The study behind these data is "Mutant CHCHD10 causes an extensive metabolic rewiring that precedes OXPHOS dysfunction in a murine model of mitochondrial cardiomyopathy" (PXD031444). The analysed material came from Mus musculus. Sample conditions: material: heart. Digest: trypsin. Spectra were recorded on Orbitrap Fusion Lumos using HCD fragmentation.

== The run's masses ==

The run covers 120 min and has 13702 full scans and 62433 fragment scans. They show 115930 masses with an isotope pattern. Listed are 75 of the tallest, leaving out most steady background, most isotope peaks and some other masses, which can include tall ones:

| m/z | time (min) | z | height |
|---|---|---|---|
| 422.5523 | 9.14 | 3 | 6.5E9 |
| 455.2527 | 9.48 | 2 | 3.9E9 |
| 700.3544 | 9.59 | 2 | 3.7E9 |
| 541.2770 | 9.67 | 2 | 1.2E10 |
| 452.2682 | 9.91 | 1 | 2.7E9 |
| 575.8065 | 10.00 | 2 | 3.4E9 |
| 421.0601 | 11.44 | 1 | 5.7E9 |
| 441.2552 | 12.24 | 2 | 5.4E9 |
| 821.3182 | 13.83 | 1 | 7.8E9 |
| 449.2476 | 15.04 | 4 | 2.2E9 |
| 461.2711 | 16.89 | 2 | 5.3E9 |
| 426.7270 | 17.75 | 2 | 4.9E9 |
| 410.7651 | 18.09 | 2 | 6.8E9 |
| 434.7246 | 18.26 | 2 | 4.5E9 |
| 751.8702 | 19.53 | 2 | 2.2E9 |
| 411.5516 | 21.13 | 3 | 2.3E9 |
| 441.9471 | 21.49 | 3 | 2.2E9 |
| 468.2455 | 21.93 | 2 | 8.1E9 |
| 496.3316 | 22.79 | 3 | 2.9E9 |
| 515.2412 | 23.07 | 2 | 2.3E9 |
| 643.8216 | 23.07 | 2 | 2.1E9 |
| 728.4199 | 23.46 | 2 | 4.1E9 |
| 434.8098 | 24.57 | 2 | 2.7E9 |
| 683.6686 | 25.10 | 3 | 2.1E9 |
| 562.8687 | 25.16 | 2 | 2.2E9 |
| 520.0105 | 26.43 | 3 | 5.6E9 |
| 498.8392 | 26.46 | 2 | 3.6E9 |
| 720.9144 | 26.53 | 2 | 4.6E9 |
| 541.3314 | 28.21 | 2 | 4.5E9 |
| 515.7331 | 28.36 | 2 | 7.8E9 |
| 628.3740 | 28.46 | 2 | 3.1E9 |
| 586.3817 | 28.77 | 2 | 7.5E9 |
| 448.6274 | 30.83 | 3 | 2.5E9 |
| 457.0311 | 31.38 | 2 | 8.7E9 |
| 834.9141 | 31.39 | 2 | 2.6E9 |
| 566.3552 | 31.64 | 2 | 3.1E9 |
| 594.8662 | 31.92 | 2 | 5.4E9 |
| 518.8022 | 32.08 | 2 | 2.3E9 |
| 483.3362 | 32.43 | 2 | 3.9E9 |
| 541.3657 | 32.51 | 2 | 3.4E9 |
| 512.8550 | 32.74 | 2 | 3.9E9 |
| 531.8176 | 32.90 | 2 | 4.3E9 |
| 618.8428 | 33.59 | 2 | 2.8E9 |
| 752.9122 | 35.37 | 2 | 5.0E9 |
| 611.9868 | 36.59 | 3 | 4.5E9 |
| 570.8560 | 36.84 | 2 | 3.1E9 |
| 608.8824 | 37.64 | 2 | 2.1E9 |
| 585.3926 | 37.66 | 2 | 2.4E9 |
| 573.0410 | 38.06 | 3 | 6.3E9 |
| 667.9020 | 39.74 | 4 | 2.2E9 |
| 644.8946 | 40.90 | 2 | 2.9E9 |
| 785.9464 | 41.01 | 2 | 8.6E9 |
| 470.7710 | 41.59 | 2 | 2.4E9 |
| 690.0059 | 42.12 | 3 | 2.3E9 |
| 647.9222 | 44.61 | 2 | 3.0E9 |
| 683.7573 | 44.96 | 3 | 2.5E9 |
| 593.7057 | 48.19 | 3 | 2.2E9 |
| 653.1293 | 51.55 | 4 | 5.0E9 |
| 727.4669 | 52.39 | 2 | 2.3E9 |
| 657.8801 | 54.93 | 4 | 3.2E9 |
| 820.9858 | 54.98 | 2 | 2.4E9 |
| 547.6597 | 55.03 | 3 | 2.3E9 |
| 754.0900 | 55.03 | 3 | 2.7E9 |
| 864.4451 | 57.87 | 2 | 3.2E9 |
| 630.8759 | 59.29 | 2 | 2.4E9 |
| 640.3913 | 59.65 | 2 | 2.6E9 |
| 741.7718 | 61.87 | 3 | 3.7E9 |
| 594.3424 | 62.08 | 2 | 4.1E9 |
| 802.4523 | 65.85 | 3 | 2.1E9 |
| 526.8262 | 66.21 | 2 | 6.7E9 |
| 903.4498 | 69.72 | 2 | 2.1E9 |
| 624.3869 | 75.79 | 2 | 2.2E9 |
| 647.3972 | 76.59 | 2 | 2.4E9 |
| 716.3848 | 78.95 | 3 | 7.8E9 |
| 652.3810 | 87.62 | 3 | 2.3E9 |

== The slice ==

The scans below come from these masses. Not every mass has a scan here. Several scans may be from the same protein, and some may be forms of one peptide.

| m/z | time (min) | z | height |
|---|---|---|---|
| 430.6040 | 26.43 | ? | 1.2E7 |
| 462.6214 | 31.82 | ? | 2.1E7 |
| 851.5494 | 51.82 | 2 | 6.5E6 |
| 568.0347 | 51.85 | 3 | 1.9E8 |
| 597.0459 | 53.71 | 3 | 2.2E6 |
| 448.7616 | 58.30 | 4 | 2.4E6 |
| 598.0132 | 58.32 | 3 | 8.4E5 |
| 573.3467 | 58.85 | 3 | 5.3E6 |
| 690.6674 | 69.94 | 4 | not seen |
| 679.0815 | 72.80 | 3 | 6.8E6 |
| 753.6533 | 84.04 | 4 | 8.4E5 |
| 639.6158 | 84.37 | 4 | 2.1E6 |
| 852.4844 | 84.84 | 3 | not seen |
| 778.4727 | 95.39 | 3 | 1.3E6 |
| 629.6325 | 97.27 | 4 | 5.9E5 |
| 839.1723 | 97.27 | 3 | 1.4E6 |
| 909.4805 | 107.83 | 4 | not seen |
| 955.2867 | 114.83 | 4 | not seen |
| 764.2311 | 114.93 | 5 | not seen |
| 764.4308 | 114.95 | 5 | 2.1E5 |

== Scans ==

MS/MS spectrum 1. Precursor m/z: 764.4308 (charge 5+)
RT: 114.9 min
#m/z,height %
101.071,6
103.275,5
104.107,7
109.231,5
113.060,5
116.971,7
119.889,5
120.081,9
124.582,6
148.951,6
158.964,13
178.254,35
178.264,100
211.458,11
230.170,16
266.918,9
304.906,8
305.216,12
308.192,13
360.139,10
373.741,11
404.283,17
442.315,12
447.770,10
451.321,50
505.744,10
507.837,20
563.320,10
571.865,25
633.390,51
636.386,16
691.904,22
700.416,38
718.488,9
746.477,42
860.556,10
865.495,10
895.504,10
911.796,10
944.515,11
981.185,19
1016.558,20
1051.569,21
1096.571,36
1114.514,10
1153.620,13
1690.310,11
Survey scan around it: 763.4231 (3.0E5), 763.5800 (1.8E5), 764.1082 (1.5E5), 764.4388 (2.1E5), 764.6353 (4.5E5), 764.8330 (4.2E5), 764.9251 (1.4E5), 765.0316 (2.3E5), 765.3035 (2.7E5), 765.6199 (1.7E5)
Peptide: [TMTpro]-VTQILQSPAFREDLEC[Carbamidomethyl]LIQEQMK[TMTpro]K[TMTpro] at M+1
Match confidence: 0.98
From: Gamma-adducin (Add3, Q9QYB5)
Fragment matches: 451.321 [y1+], 442.315 [y2++], 507.837 [y3++], 571.865 [y4++], 636.386 [y5++], 700.416 [y6++], 404.283 [b1+], 633.390 [b3+], 746.477 [b4+], 1016.558 [b15++], 1096.571 [b16++], 691.904 [y6-NH3++], 101.071 [imm. Q], 120.081 [imm. F], 305.216 [intact tag]

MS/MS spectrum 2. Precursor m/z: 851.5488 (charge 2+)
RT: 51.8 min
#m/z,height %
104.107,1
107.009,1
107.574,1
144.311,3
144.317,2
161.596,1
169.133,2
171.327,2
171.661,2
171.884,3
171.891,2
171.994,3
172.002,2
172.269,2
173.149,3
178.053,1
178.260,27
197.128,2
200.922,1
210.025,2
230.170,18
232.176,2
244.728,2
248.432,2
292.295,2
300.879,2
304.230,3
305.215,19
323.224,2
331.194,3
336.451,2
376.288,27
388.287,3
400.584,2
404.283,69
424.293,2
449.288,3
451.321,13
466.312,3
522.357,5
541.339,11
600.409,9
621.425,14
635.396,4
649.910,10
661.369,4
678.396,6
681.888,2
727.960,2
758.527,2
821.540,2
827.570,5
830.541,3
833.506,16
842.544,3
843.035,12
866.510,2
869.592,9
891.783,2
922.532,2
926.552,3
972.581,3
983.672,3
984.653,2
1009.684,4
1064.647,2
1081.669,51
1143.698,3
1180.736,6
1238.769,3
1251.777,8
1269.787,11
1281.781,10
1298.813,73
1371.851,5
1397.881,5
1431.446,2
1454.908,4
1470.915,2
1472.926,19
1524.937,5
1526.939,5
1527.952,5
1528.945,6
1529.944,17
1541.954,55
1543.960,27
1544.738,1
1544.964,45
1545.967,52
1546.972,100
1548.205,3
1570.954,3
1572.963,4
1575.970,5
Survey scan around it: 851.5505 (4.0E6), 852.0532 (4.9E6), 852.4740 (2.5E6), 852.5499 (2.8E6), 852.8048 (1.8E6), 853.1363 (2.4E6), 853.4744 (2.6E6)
Peptide: [TMTpro]-VPVIRPDVAK[TMTpro]
Match confidence: 0.99
From: Propionyl-CoA carboxylase alpha chain, mitochondrial (Pcca, Q91ZA3)
Fragment matches: 451.321 [y1+], 522.357 [y2+], 621.425 [y3+], 833.506 [y5+], 1298.813 [y9+], 649.910 [y9++], 404.283 [b1+], 600.409 [b3+], 869.592 [b5+], 1081.669 [b7+], 541.339 [b7++], 1180.736 [b8+], 1251.777 [b9+], 972.581 [y6-NH3+], 1281.781 [y9-NH3+], 1064.647 [b7-NH3+], 376.288 [a1+], 842.544 [precursor-H2O++], 843.035 [precursor-NH3++], 466.312 [int(PVIR)], 678.396 [int(PVIRPD)], 305.215 [intact tag]

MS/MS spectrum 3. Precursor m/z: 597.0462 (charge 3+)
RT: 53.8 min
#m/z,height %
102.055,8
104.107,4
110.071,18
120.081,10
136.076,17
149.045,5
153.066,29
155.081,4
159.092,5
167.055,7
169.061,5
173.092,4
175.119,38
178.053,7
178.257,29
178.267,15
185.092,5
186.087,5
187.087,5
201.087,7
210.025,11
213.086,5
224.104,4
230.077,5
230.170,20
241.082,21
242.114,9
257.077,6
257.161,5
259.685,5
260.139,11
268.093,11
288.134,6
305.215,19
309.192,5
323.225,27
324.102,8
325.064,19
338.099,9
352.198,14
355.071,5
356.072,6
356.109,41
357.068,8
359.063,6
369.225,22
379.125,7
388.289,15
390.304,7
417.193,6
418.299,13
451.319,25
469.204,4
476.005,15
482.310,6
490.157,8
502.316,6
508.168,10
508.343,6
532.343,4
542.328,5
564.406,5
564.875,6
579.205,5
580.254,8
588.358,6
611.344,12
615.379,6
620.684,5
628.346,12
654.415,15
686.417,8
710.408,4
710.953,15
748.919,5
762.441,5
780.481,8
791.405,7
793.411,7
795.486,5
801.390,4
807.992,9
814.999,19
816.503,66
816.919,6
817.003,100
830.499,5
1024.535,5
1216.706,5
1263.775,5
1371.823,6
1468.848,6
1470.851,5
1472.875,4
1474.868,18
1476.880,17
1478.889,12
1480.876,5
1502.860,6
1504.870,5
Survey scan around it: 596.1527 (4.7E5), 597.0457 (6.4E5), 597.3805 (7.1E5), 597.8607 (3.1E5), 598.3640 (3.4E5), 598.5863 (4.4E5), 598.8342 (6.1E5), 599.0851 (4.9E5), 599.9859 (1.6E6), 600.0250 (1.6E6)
Peptide: [TMTpro]-INETLK[TMTpro]LPPR
Match confidence: 0.99
From: Alpha-parvin (Parva, Q9EPC1)
Fragment matches: 175.119 [y1+], 369.225 [y3+], 482.310 [y4+], 564.875 [y7++], 1371.823 [y9+], 686.417 [y9++], 418.299 [b1+], 532.343 [b2+], 762.441 [b4+], 654.415 [b6++], 710.953 [b7++], 352.198 [y3-NH3+], 390.304 [a1+], 102.055 [imm. E], 305.215 [intact tag]

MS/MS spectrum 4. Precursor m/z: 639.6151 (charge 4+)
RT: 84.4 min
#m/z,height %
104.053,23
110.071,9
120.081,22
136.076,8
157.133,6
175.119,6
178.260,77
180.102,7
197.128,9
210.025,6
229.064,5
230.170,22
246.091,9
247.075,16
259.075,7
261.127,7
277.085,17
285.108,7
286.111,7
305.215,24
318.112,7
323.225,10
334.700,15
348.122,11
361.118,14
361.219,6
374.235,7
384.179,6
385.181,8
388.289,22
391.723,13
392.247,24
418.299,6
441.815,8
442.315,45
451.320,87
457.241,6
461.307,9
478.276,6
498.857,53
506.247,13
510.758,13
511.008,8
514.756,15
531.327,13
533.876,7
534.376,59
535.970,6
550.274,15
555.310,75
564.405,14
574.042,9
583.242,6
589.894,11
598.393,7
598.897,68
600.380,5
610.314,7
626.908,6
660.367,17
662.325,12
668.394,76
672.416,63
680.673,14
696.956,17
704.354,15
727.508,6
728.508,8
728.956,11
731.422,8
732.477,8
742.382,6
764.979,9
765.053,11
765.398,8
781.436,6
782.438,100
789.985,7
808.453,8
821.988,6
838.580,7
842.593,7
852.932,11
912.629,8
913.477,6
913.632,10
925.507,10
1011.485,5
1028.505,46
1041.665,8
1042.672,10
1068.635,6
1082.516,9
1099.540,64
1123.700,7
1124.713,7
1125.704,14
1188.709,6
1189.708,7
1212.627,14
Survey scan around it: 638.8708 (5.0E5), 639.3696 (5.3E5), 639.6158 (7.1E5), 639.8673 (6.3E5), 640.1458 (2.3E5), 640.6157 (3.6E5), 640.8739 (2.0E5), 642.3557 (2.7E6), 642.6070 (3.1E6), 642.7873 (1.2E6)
Peptide: [TMTpro]-SYLNMDAIM[Oxidation]EAIK[TMTpro]K[TMTpro]
Match confidence: 0.99
From: Propionyl-CoA carboxylase alpha chain, mitochondrial (Pcca, Q91ZA3)
Fragment matches: 451.320 [y1+], 442.315 [y2++], 498.857 [y3++], 534.376 [y4++], 598.897 [y5++], 672.416 [y6++], 728.956 [y7++], 821.988 [y9++], 392.247 [b1+], 555.310 [b2+], 668.394 [b3+], 782.438 [b4+], 913.477 [b5+], 1028.505 [b6+], 1099.540 [b7+], 1212.627 [b8+], 589.894 [y5-H2O++], 696.956 [y7-CH4SO++], 789.985 [y9-CH4SO++], 1011.485 [b6-NH3+], 1082.516 [b7-NH3+], 246.091 [int(NM)], 247.075 [int(MD)], 259.075 [int(M[Oxidation]E-H2O)], 261.127 [int(IM[Oxidation])], 277.085 [int(M[Oxidation]E)], 318.112 [int(MDA)], 348.122 [int(M[Oxidation]EA)], 361.118 [int(NMD)], 104.053 [imm. M], 136.076 [imm. Y], 305.215 [intact tag]

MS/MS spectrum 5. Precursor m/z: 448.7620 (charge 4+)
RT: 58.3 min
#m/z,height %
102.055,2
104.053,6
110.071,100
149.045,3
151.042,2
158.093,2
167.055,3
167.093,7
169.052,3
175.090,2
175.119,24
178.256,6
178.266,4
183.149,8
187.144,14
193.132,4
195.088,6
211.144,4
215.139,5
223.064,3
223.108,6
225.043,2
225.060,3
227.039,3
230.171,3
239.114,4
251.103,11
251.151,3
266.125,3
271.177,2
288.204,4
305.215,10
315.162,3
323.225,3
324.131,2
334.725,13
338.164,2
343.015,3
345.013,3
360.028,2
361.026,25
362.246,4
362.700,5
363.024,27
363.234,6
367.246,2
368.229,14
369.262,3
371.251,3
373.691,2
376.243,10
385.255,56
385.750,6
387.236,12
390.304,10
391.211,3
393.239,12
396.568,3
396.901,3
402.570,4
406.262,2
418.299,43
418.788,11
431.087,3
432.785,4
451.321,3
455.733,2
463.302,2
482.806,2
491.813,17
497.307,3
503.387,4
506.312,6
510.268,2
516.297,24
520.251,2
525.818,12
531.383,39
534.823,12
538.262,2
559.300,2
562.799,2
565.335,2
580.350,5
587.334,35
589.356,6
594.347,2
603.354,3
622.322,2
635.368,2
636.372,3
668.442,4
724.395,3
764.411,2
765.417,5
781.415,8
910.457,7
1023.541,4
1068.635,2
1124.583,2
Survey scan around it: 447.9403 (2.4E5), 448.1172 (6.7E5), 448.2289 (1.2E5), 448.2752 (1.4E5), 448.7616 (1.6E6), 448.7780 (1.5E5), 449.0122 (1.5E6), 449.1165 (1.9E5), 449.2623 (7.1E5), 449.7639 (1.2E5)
Peptide: [TMTpro]-LLHTLEGHAMPIR
Match confidence: 0.99
From: Superkiller complex protein 8 (Skic8, Q9ERF3)
Fragment matches: 175.119 [y1+], 288.204 [y2+], 385.255 [y3+], 193.132 [y3++], 516.297 [y4+], 587.334 [y5+], 724.395 [y6+], 362.700 [y6++], 781.415 [y7+], 391.211 [y7++], 910.457 [y8+], 455.733 [y8++], 1023.541 [y9+], 1124.583 [y10+], 562.799 [y10++], 418.299 [b1+], 531.383 [b2+], 668.442 [b3+], 334.725 [b3++], 506.312 [b6++], 1068.635 [b7+], 534.823 [b7++], 603.354 [b8++], 402.570 [b8+++], 158.093 [y1-NH3+], 271.177 [y2-NH3+], 367.246 [y3-H2O+], 368.229 [y3-NH3+], 622.322 [y11-H2O++], 376.243 [b4-H2O++], 432.785 [b5-H2O++], 497.307 [b6-H2O++], 525.818 [b7-H2O++], 594.347 [b8-H2O++], 390.304 [a1+], 503.387 [a2+], 167.093 [int(GH-CO)], 183.149 [int(PI-CO)], 187.144 [int(TL-CO)], 195.088 [int(GH)], 211.144 [int(PI)], 215.139 [int(TL)], 239.114 [int(HT)], 251.151 [int(LH)], 266.125 [int(GHA)], 324.131 [int(EGH)], 102.055 [imm. E], 104.053 [imm. M], 110.071 [imm. H], 305.215 [intact tag]

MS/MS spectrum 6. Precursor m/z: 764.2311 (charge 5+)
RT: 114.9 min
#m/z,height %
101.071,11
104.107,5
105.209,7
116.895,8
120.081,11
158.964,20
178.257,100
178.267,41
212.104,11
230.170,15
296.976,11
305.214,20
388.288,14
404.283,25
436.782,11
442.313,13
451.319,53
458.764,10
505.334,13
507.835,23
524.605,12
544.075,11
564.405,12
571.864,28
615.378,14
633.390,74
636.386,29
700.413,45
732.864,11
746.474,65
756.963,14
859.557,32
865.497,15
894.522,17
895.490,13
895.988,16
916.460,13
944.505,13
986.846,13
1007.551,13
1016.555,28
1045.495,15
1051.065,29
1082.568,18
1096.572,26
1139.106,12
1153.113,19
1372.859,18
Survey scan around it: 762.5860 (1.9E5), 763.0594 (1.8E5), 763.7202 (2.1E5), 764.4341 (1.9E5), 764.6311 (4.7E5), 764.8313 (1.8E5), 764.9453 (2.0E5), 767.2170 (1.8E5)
Peptide: [TMTpro]-VTQILQSPAFREDLEC[Carbamidomethyl]LIQEQMK[TMTpro]K[TMTpro]
Match confidence: 0.99
From: Gamma-adducin (Add3, Q9QYB5)
Fragment matches: 451.319 [y1+], 442.313 [y2++], 507.835 [y3++], 571.864 [y4++], 636.386 [y5++], 700.413 [y6++], 756.963 [y7++], 404.283 [b1+], 505.334 [b2+], 633.390 [b3+], 746.474 [b4+], 859.557 [b5+], 895.490 [b13++], 1016.555 [b15++], 1096.572 [b16++], 1153.113 [b17++], 615.378 [b3-H2O+], 1007.551 [b15-H2O++], 101.071 [imm. Q], 120.081 [imm. F], 305.214 [intact tag], 895.988 [b13++ 13C]

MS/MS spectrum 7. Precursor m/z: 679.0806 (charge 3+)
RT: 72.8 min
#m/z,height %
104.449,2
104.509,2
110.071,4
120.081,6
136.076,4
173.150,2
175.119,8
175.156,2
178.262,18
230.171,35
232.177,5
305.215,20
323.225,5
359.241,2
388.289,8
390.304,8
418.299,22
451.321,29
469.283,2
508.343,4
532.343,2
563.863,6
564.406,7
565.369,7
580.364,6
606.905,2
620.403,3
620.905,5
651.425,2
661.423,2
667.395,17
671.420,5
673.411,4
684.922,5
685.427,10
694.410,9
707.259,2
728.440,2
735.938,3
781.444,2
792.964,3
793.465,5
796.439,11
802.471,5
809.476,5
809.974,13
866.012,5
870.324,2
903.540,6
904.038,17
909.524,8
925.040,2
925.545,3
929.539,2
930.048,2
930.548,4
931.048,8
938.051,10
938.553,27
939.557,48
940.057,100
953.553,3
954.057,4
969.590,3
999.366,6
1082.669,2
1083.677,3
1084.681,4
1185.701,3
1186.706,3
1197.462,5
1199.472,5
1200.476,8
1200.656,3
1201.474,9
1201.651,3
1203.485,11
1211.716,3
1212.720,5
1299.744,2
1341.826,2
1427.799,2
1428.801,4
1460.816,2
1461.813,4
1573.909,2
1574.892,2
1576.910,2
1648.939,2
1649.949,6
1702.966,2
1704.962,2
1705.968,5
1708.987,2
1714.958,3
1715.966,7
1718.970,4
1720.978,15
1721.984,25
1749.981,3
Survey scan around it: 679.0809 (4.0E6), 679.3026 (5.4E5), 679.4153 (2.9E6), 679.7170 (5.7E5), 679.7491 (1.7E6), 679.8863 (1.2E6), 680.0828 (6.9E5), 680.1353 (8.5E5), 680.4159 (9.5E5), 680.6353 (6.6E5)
Peptide: [TMTpro]-LFEK[TMTpro]LESEK[TMTpro]
Match confidence: 0.99
From: Alpha-parvin (Parva, Q9EPC1)
Fragment matches: 451.321 [y1+], 580.364 [y2+], 667.395 [y3+], 796.439 [y4+], 909.524 [y5+], 1341.826 [y6+], 671.420 [y6++], 735.938 [y7++], 809.476 [y8++], 418.299 [b1+], 565.369 [b2+], 694.410 [b3+], 563.863 [b4++], 620.403 [b5++], 684.922 [b6++], 728.440 [b7++], 792.964 [b8++], 390.304 [a1+], 673.411 [precursor-NH3+++], 120.081 [imm. F], 305.215 [intact tag], 793.465 [b8++ 13C]

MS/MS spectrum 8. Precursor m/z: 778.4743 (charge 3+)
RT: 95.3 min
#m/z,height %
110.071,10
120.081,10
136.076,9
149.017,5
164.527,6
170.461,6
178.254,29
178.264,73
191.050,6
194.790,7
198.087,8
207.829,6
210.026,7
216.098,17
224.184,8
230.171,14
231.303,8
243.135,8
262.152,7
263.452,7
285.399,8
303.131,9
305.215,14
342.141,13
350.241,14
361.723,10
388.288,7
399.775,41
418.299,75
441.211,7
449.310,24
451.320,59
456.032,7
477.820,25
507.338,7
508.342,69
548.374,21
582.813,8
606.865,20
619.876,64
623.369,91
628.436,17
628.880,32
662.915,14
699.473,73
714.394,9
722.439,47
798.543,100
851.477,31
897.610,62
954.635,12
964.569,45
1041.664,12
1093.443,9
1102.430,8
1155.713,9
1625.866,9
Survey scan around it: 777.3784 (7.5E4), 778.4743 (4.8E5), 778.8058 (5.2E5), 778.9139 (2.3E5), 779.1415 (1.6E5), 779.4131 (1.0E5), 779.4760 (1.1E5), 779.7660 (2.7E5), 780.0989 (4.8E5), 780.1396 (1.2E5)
Peptide: [TMTpro]-LPLAVVGSNTIIEVN[Deamidated]GK[TMTpro]
Match confidence: 0.99
From: Septin-7 (Septin7, O55131)
Fragment matches: 451.320 [y1+], 508.342 [y2+], 623.369 [y3+], 722.439 [y4+], 361.723 [y4++], 851.477 [y5+], 964.569 [y6+], 418.299 [b1+], 628.436 [b3+], 699.473 [b4+], 798.543 [b5+], 897.610 [b6+], 954.635 [b7+], 1041.664 [b8+], 1155.713 [b9+], 198.087 [int(NT-H2O)], 216.098 [int(NT)], 243.135 [int(IE)], 303.131 [int(SNT)], 305.215 [intact tag]

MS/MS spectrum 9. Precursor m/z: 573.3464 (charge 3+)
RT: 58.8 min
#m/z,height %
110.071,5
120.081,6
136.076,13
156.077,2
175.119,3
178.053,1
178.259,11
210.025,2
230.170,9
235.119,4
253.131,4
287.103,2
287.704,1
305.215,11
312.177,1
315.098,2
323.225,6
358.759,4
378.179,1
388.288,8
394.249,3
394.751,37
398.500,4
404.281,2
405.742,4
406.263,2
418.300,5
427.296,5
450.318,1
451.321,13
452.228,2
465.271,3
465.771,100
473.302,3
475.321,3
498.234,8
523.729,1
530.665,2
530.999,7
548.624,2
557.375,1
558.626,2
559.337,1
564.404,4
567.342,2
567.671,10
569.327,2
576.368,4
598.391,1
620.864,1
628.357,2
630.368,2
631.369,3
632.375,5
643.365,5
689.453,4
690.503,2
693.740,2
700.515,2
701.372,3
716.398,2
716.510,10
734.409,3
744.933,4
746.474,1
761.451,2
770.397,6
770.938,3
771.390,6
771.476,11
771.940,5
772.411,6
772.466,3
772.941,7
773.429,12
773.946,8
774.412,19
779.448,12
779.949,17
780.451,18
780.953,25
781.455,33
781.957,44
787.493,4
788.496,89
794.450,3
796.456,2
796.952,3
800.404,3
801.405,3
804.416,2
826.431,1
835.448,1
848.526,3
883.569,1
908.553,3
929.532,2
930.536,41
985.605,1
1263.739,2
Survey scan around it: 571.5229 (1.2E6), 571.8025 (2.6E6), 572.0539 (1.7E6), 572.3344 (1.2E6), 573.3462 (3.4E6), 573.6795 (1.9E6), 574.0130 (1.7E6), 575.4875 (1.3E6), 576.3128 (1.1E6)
Peptide: not identified

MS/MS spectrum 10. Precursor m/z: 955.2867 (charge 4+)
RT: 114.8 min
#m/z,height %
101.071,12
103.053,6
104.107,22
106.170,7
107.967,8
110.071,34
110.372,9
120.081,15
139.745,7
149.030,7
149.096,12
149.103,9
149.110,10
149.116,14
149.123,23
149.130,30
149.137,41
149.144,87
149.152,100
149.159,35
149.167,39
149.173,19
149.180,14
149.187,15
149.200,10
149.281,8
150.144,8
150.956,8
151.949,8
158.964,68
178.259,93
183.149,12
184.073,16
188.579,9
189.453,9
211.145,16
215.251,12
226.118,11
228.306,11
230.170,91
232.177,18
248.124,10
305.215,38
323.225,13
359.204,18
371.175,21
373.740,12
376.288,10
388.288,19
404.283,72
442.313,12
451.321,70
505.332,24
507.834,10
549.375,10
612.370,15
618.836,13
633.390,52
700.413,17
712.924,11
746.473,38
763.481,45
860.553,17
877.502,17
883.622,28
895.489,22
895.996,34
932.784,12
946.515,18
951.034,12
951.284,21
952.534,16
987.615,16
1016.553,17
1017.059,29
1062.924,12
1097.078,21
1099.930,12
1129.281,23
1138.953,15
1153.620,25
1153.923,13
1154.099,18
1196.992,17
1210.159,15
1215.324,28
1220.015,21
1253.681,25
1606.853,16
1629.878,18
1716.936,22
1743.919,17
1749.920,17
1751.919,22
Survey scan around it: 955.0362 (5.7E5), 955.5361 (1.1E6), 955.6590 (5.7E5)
Peptide: [TMTpro]-VTQILQSPAFREDLEC[Carbamidomethyl]LIQEQMK[TMTpro]K[TMTpro] at M+1
Match confidence: 0.75
Alternative assignments: [TMTpro]-VTQILQ[Deamidated]SPAFREDLEC[Carbamidomethyl]LIQEQMK[TMTpro]K[TMTpro] (prob. 0.05); another sequence or form (prob. 0.20)
From: Gamma-adducin (Add3, Q9QYB5), if the peptide is right
Fragment matches (best match): 451.321 [y1+], 883.622 [y2+], 442.313 [y2++], 507.834 [y3++], 700.413 [y6++], 404.283 [b1+], 505.332 [b2+], 633.390 [b3+], 746.473 [b4+], 987.615 [b6+], 895.489 [b13++], 1016.553 [b15++], 376.288 [a1+], 101.071 [imm. Q], 120.081 [imm. F], 305.215 [intact tag], 895.996 [b13++ 13C], 1017.059 [b15++ 13C]

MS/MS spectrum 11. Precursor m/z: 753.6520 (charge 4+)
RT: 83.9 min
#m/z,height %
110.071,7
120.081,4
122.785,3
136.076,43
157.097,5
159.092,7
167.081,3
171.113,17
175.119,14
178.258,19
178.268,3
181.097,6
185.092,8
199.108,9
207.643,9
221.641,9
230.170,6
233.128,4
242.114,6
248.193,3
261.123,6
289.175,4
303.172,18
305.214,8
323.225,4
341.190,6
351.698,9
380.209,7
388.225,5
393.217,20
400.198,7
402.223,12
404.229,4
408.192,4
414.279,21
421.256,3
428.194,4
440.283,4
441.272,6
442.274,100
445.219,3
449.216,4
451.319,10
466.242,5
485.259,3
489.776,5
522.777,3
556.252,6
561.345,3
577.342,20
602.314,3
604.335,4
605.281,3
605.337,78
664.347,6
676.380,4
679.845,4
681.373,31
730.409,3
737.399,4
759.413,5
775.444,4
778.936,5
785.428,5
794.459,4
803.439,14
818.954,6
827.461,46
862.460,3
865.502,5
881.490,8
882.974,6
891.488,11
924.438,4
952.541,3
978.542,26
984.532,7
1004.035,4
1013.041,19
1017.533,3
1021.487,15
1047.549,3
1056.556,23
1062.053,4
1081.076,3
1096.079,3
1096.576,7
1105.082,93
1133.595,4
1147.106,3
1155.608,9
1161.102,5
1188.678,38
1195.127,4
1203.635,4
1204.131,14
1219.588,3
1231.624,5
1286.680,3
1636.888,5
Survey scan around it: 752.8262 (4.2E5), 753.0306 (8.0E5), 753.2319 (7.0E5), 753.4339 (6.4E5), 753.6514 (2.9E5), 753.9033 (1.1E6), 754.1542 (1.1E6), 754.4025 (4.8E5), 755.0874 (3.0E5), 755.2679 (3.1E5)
Peptide: [TMTpro]-HYPTPSGWQPPRDPLPSLPYFVR
Match confidence: 0.99
From: Large ribosomal subunit protein mL49 (Mrpl49, Q9CQ40)
Fragment matches: 175.119 [y1+], 421.256 [y3+], 681.373 [y5+], 341.190 [y5++], 794.459 [y6+], 881.490 [y7+], 978.542 [y8+], 489.776 [y8++], 1188.678 [y10+], 730.409 [y12++], 778.936 [y13++], 827.461 [y14++], 891.488 [y15++], 984.532 [y16++], 1013.041 [y17++], 1056.556 [y18++], 1105.082 [y19++], 1155.608 [y20++], 1204.131 [y21++], 442.274 [b1+], 221.641 [b1++], 605.337 [b2+], 303.172 [b2++], 351.698 [b3++], 803.439 [b4+], 402.223 [b4++], 522.777 [b7++], 679.845 [b9++], 1017.533 [b15++], 404.229 [y3-NH3+], 664.347 [y5-NH3+], 1286.680 [y11-NH3+], 1636.888 [y14-NH3+], 818.954 [y14-NH3++], 882.974 [y15-NH3++], 1004.035 [y17-H2O++], 1047.549 [y18-H2O++], 1096.079 [y19-H2O++], 1096.576 [y19-NH3++], 1195.127 [y21-H2O++], 785.428 [b4-H2O+], 393.217 [b4-H2O++], 485.259 [b6-H2O++], 414.279 [a1+], 577.342 [a2+], 775.444 [a4+], 157.097 [int(PS-CO)], 167.081 [int(PS-H2O)], 171.113 [int(PT-CO)], 181.097 [int(PT-H2O)], 185.092 [int(PS)], 199.108 [int(PT)], 233.128 [int(YP-CO)], 242.114 [int(PSG)], 261.123 [int(YP)], 408.192 [int(PYF)], 428.194 [int(PSGW)], 466.242 [int(PPRD)], 556.252 [int(PSGWQ)], 676.380 [int(PPRDPL)], 110.071 [imm. H], 120.081 [imm. F], 136.076 [imm. Y], 159.092 [imm. W], 305.214 [intact tag]

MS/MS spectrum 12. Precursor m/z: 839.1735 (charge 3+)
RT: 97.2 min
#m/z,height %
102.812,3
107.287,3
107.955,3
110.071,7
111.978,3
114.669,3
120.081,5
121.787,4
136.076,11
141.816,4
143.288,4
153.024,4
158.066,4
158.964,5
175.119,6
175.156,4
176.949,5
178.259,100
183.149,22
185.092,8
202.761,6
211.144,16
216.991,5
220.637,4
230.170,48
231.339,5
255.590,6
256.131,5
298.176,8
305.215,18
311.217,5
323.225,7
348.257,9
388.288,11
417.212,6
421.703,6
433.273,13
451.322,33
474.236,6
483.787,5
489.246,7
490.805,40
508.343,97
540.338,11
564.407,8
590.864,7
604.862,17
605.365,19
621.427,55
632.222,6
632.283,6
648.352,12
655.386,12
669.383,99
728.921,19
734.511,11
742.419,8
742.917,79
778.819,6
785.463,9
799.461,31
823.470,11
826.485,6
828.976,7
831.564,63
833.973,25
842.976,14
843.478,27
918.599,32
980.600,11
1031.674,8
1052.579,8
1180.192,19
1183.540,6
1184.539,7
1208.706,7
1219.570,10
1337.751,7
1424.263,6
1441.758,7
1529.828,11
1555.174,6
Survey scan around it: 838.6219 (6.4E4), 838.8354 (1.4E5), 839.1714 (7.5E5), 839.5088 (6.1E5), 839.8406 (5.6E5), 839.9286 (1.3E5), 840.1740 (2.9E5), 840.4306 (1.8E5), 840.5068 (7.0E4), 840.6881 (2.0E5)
Peptide: [TMTpro]-QK[TMTpro]DVEEFLSPLLGK[TMTpro]
Match confidence: 0.99
From: Large ribosomal subunit protein mL49 (Mrpl49, Q9CQ40)
Fragment matches: 451.322 [y1+], 508.343 [y2+], 621.427 [y3+], 311.217 [y3++], 734.511 [y4+], 831.564 [y5+], 918.599 [y6+], 1031.674 [y7+], 433.273 [b1+], 980.600 [b3+], 490.805 [b3++], 540.338 [b4++], 1208.706 [b5+], 604.862 [b5++], 1337.751 [b6+], 669.383 [b6++], 742.917 [b7++], 799.461 [b8++], 842.976 [b9++], 833.973 [b9-H2O++], 183.149 [int(PL-CO)], 185.092 [int(SP)], 211.144 [int(PL)], 298.176 [int(LSP)], 120.081 [imm. F], 305.215 [intact tag], 605.365 [b5++ 13C], 843.478 [b9++ 13C]

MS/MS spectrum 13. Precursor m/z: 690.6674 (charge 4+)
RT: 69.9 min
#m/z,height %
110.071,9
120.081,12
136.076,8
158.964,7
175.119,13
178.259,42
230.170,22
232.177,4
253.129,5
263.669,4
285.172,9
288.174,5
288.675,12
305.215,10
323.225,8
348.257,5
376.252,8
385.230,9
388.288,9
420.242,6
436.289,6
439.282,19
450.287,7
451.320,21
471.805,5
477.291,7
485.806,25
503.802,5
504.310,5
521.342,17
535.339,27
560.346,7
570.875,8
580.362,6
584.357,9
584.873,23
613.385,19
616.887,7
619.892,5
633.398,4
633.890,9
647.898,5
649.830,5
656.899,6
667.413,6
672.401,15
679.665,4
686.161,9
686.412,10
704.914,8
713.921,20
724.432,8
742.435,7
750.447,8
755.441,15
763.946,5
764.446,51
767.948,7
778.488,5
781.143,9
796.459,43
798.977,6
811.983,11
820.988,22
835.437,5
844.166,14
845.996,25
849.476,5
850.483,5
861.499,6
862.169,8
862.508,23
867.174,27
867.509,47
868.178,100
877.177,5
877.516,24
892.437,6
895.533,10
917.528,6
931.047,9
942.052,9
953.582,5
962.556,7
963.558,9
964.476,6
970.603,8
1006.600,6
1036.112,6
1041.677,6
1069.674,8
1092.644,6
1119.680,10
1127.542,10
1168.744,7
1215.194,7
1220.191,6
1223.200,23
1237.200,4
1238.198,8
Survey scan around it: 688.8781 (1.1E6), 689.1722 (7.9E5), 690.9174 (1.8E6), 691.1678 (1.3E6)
Peptide: [TMTpro]-DRLPLAVVGSNTIIEVNGK[TMTpro]R
Match confidence: 0.99
From: Septin-7 (Septin7, O55131)
Fragment matches: 175.119 [y1+], 778.488 [y4+], 439.282 [y5++], 1006.600 [y6+], 503.802 [y6++], 1119.680 [y7+], 560.346 [y7++], 616.887 [y8++], 667.413 [y9++], 724.432 [y10++], 767.948 [y11++], 796.459 [y12++], 845.996 [y13++], 895.533 [y14++], 931.047 [y15++], 1036.112 [y17++], 420.242 [b1+], 288.675 [b2++], 450.287 [b5++], 970.603 [b6+], 485.806 [b6++], 1069.674 [b7+], 535.339 [b7++], 1168.744 [b8+], 584.873 [b8++], 613.385 [b9++], 656.899 [b10++], 713.921 [b11++], 764.446 [b12++], 820.988 [b13++], 942.052 [b15++], 862.508 [b19+++], 672.401 [b3-NH3+], 385.230 [b4-NH3++], 953.582 [b6-NH3+], 477.291 [b6-NH3++], 647.898 [b10-H2O++], 704.914 [b11-H2O++], 755.441 [b12-H2O++], 811.983 [b13-H2O++], 1041.677 [a7+], 686.161 [precursor-H2O++++], 686.412 [precursor-NH3++++], 305.215 [intact tag]

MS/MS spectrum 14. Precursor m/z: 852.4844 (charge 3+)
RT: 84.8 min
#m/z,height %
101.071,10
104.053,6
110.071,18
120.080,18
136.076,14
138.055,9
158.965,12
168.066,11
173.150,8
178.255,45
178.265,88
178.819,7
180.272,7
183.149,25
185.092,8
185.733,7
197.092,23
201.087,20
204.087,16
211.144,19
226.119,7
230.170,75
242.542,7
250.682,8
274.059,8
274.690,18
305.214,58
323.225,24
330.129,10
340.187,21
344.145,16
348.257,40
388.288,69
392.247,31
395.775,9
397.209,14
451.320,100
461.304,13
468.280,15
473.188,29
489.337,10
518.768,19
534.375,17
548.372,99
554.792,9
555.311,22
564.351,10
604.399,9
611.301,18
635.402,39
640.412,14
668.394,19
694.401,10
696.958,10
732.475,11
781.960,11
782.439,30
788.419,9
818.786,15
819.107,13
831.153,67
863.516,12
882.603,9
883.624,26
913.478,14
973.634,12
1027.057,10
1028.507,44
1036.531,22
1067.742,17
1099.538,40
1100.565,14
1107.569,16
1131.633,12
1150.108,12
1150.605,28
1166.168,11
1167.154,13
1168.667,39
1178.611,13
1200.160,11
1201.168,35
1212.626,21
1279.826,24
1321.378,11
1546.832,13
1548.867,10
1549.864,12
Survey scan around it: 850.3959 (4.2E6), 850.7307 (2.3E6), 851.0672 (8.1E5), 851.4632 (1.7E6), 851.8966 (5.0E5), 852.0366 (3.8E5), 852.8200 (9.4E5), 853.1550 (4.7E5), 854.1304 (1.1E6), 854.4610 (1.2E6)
Same neutral mass as scan 4, at another charge and at about the same time. Recurring here: that scan's b3+, b4+, b5+, b6+, b7+, b8+, y1+ and y4++.
Peptide: [TMTpro]-SYLNMDAIM[Oxidation]EAIK[TMTpro]K[TMTpro]
Match confidence: 0.99
From: Propionyl-CoA carboxylase alpha chain, mitochondrial (Pcca, Q91ZA3)
Fragment matches: 451.320 [y1+], 883.624 [y2+], 1067.742 [y4+], 534.375 [y4++], 392.247 [b1+], 555.311 [b2+], 668.394 [b3+], 782.439 [b4+], 913.478 [b5+], 1028.507 [b6+], 1099.538 [b7+], 1212.626 [b8+], 1279.826 [y6-CH4SO+], 831.153 [precursor-CH4SO+++], 104.053 [imm. M], 136.076 [imm. Y], 305.214 [intact tag]

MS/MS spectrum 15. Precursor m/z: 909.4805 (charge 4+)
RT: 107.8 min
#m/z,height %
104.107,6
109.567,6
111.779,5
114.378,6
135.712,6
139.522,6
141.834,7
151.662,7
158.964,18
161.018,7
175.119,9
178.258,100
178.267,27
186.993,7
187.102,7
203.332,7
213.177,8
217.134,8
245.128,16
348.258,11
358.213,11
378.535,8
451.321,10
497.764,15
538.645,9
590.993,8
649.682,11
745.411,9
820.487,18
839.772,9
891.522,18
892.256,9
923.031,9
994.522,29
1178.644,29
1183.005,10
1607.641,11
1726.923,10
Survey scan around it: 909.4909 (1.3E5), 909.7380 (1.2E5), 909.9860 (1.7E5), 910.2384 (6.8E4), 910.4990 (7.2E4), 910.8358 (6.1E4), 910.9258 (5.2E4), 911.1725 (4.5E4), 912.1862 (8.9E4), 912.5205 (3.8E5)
Peptide: none found

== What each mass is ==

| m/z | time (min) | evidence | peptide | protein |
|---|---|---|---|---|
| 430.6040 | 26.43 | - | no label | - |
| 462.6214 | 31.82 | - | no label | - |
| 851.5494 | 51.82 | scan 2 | [TMTpro]-VPVIRPDVAK[TMTpro] | Pcca |
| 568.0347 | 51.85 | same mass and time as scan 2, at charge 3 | [TMTpro]-VPVIRPDVAK[TMTpro] | Pcca |
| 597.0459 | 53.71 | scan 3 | [TMTpro]-INETLK[TMTpro]LPPR | Parva |
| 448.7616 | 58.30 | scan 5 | [TMTpro]-LLHTLEGHAMPIR | Skic8 |
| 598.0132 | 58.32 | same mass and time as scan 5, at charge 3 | [TMTpro]-LLHTLEGHAMPIR | Skic8 |
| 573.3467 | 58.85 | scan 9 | no label | - |
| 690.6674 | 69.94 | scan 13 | [TMTpro]-DRLPLAVVGSNTIIEVNGK[TMTpro]R | Septin7 |
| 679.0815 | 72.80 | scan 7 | [TMTpro]-LFEK[TMTpro]LESEK[TMTpro] | Parva |
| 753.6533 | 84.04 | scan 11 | [TMTpro]-HYPTPSGWQPPRDPLPSLPYFVR | Mrpl49 |
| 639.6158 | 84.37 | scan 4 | [TMTpro]-SYLNMDAIM[Oxidation]EAIK[TMTpro]K[TMTpro] | Pcca |
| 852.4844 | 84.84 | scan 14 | [TMTpro]-SYLNMDAIM[Oxidation]EAIK[TMTpro]K[TMTpro] | Pcca |
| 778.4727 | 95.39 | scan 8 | [TMTpro]-LPLAVVGSNTIIEVN[Deamidated]GK[TMTpro] | Septin7 |
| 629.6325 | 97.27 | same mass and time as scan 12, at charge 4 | [TMTpro]-QK[TMTpro]DVEEFLSPLLGK[TMTpro] | Mrpl49 |
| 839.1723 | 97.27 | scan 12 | [TMTpro]-QK[TMTpro]DVEEFLSPLLGK[TMTpro] | Mrpl49 |
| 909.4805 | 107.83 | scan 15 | no label | - |
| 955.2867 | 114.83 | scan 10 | [TMTpro]-VTQILQSPAFREDLEC[Carbamidomethyl]LIQEQMK[TMTpro]K[TMTpro] at M+1 (uncertain) | Add3, if the peptide is right |
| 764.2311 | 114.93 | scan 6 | [TMTpro]-VTQILQSPAFREDLEC[Carbamidomethyl]LIQEQMK[TMTpro]K[TMTpro] | Add3 |
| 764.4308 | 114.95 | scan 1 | [TMTpro]-VTQILQSPAFREDLEC[Carbamidomethyl]LIQEQMK[TMTpro]K[TMTpro] at M+1 | Add3 |

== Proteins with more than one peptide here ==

- Scans 2, 4 and 14: 2 peptides of Propionyl-CoA carboxylase alpha chain, mitochondrial (Pcca, Q91ZA3). These scans cover residues 116-129 and 545-554 of its 724 residues.
- Scans 3 and 7: 2 peptides of Alpha-parvin (Parva, Q9EPC1). These scans cover residues 132-140 and 164-173 of its 372 residues.
- Scans 8 and 13: 2 peptides of Septin-7 (Septin7, O55131). These scans cover residues 241-260 of its 436 residues.
- Scans 11 and 12: 2 peptides of Large ribosomal subunit protein mL49 (Mrpl49, Q9CQ40). These scans cover residues 65-87 and 121-134 of its 166 residues.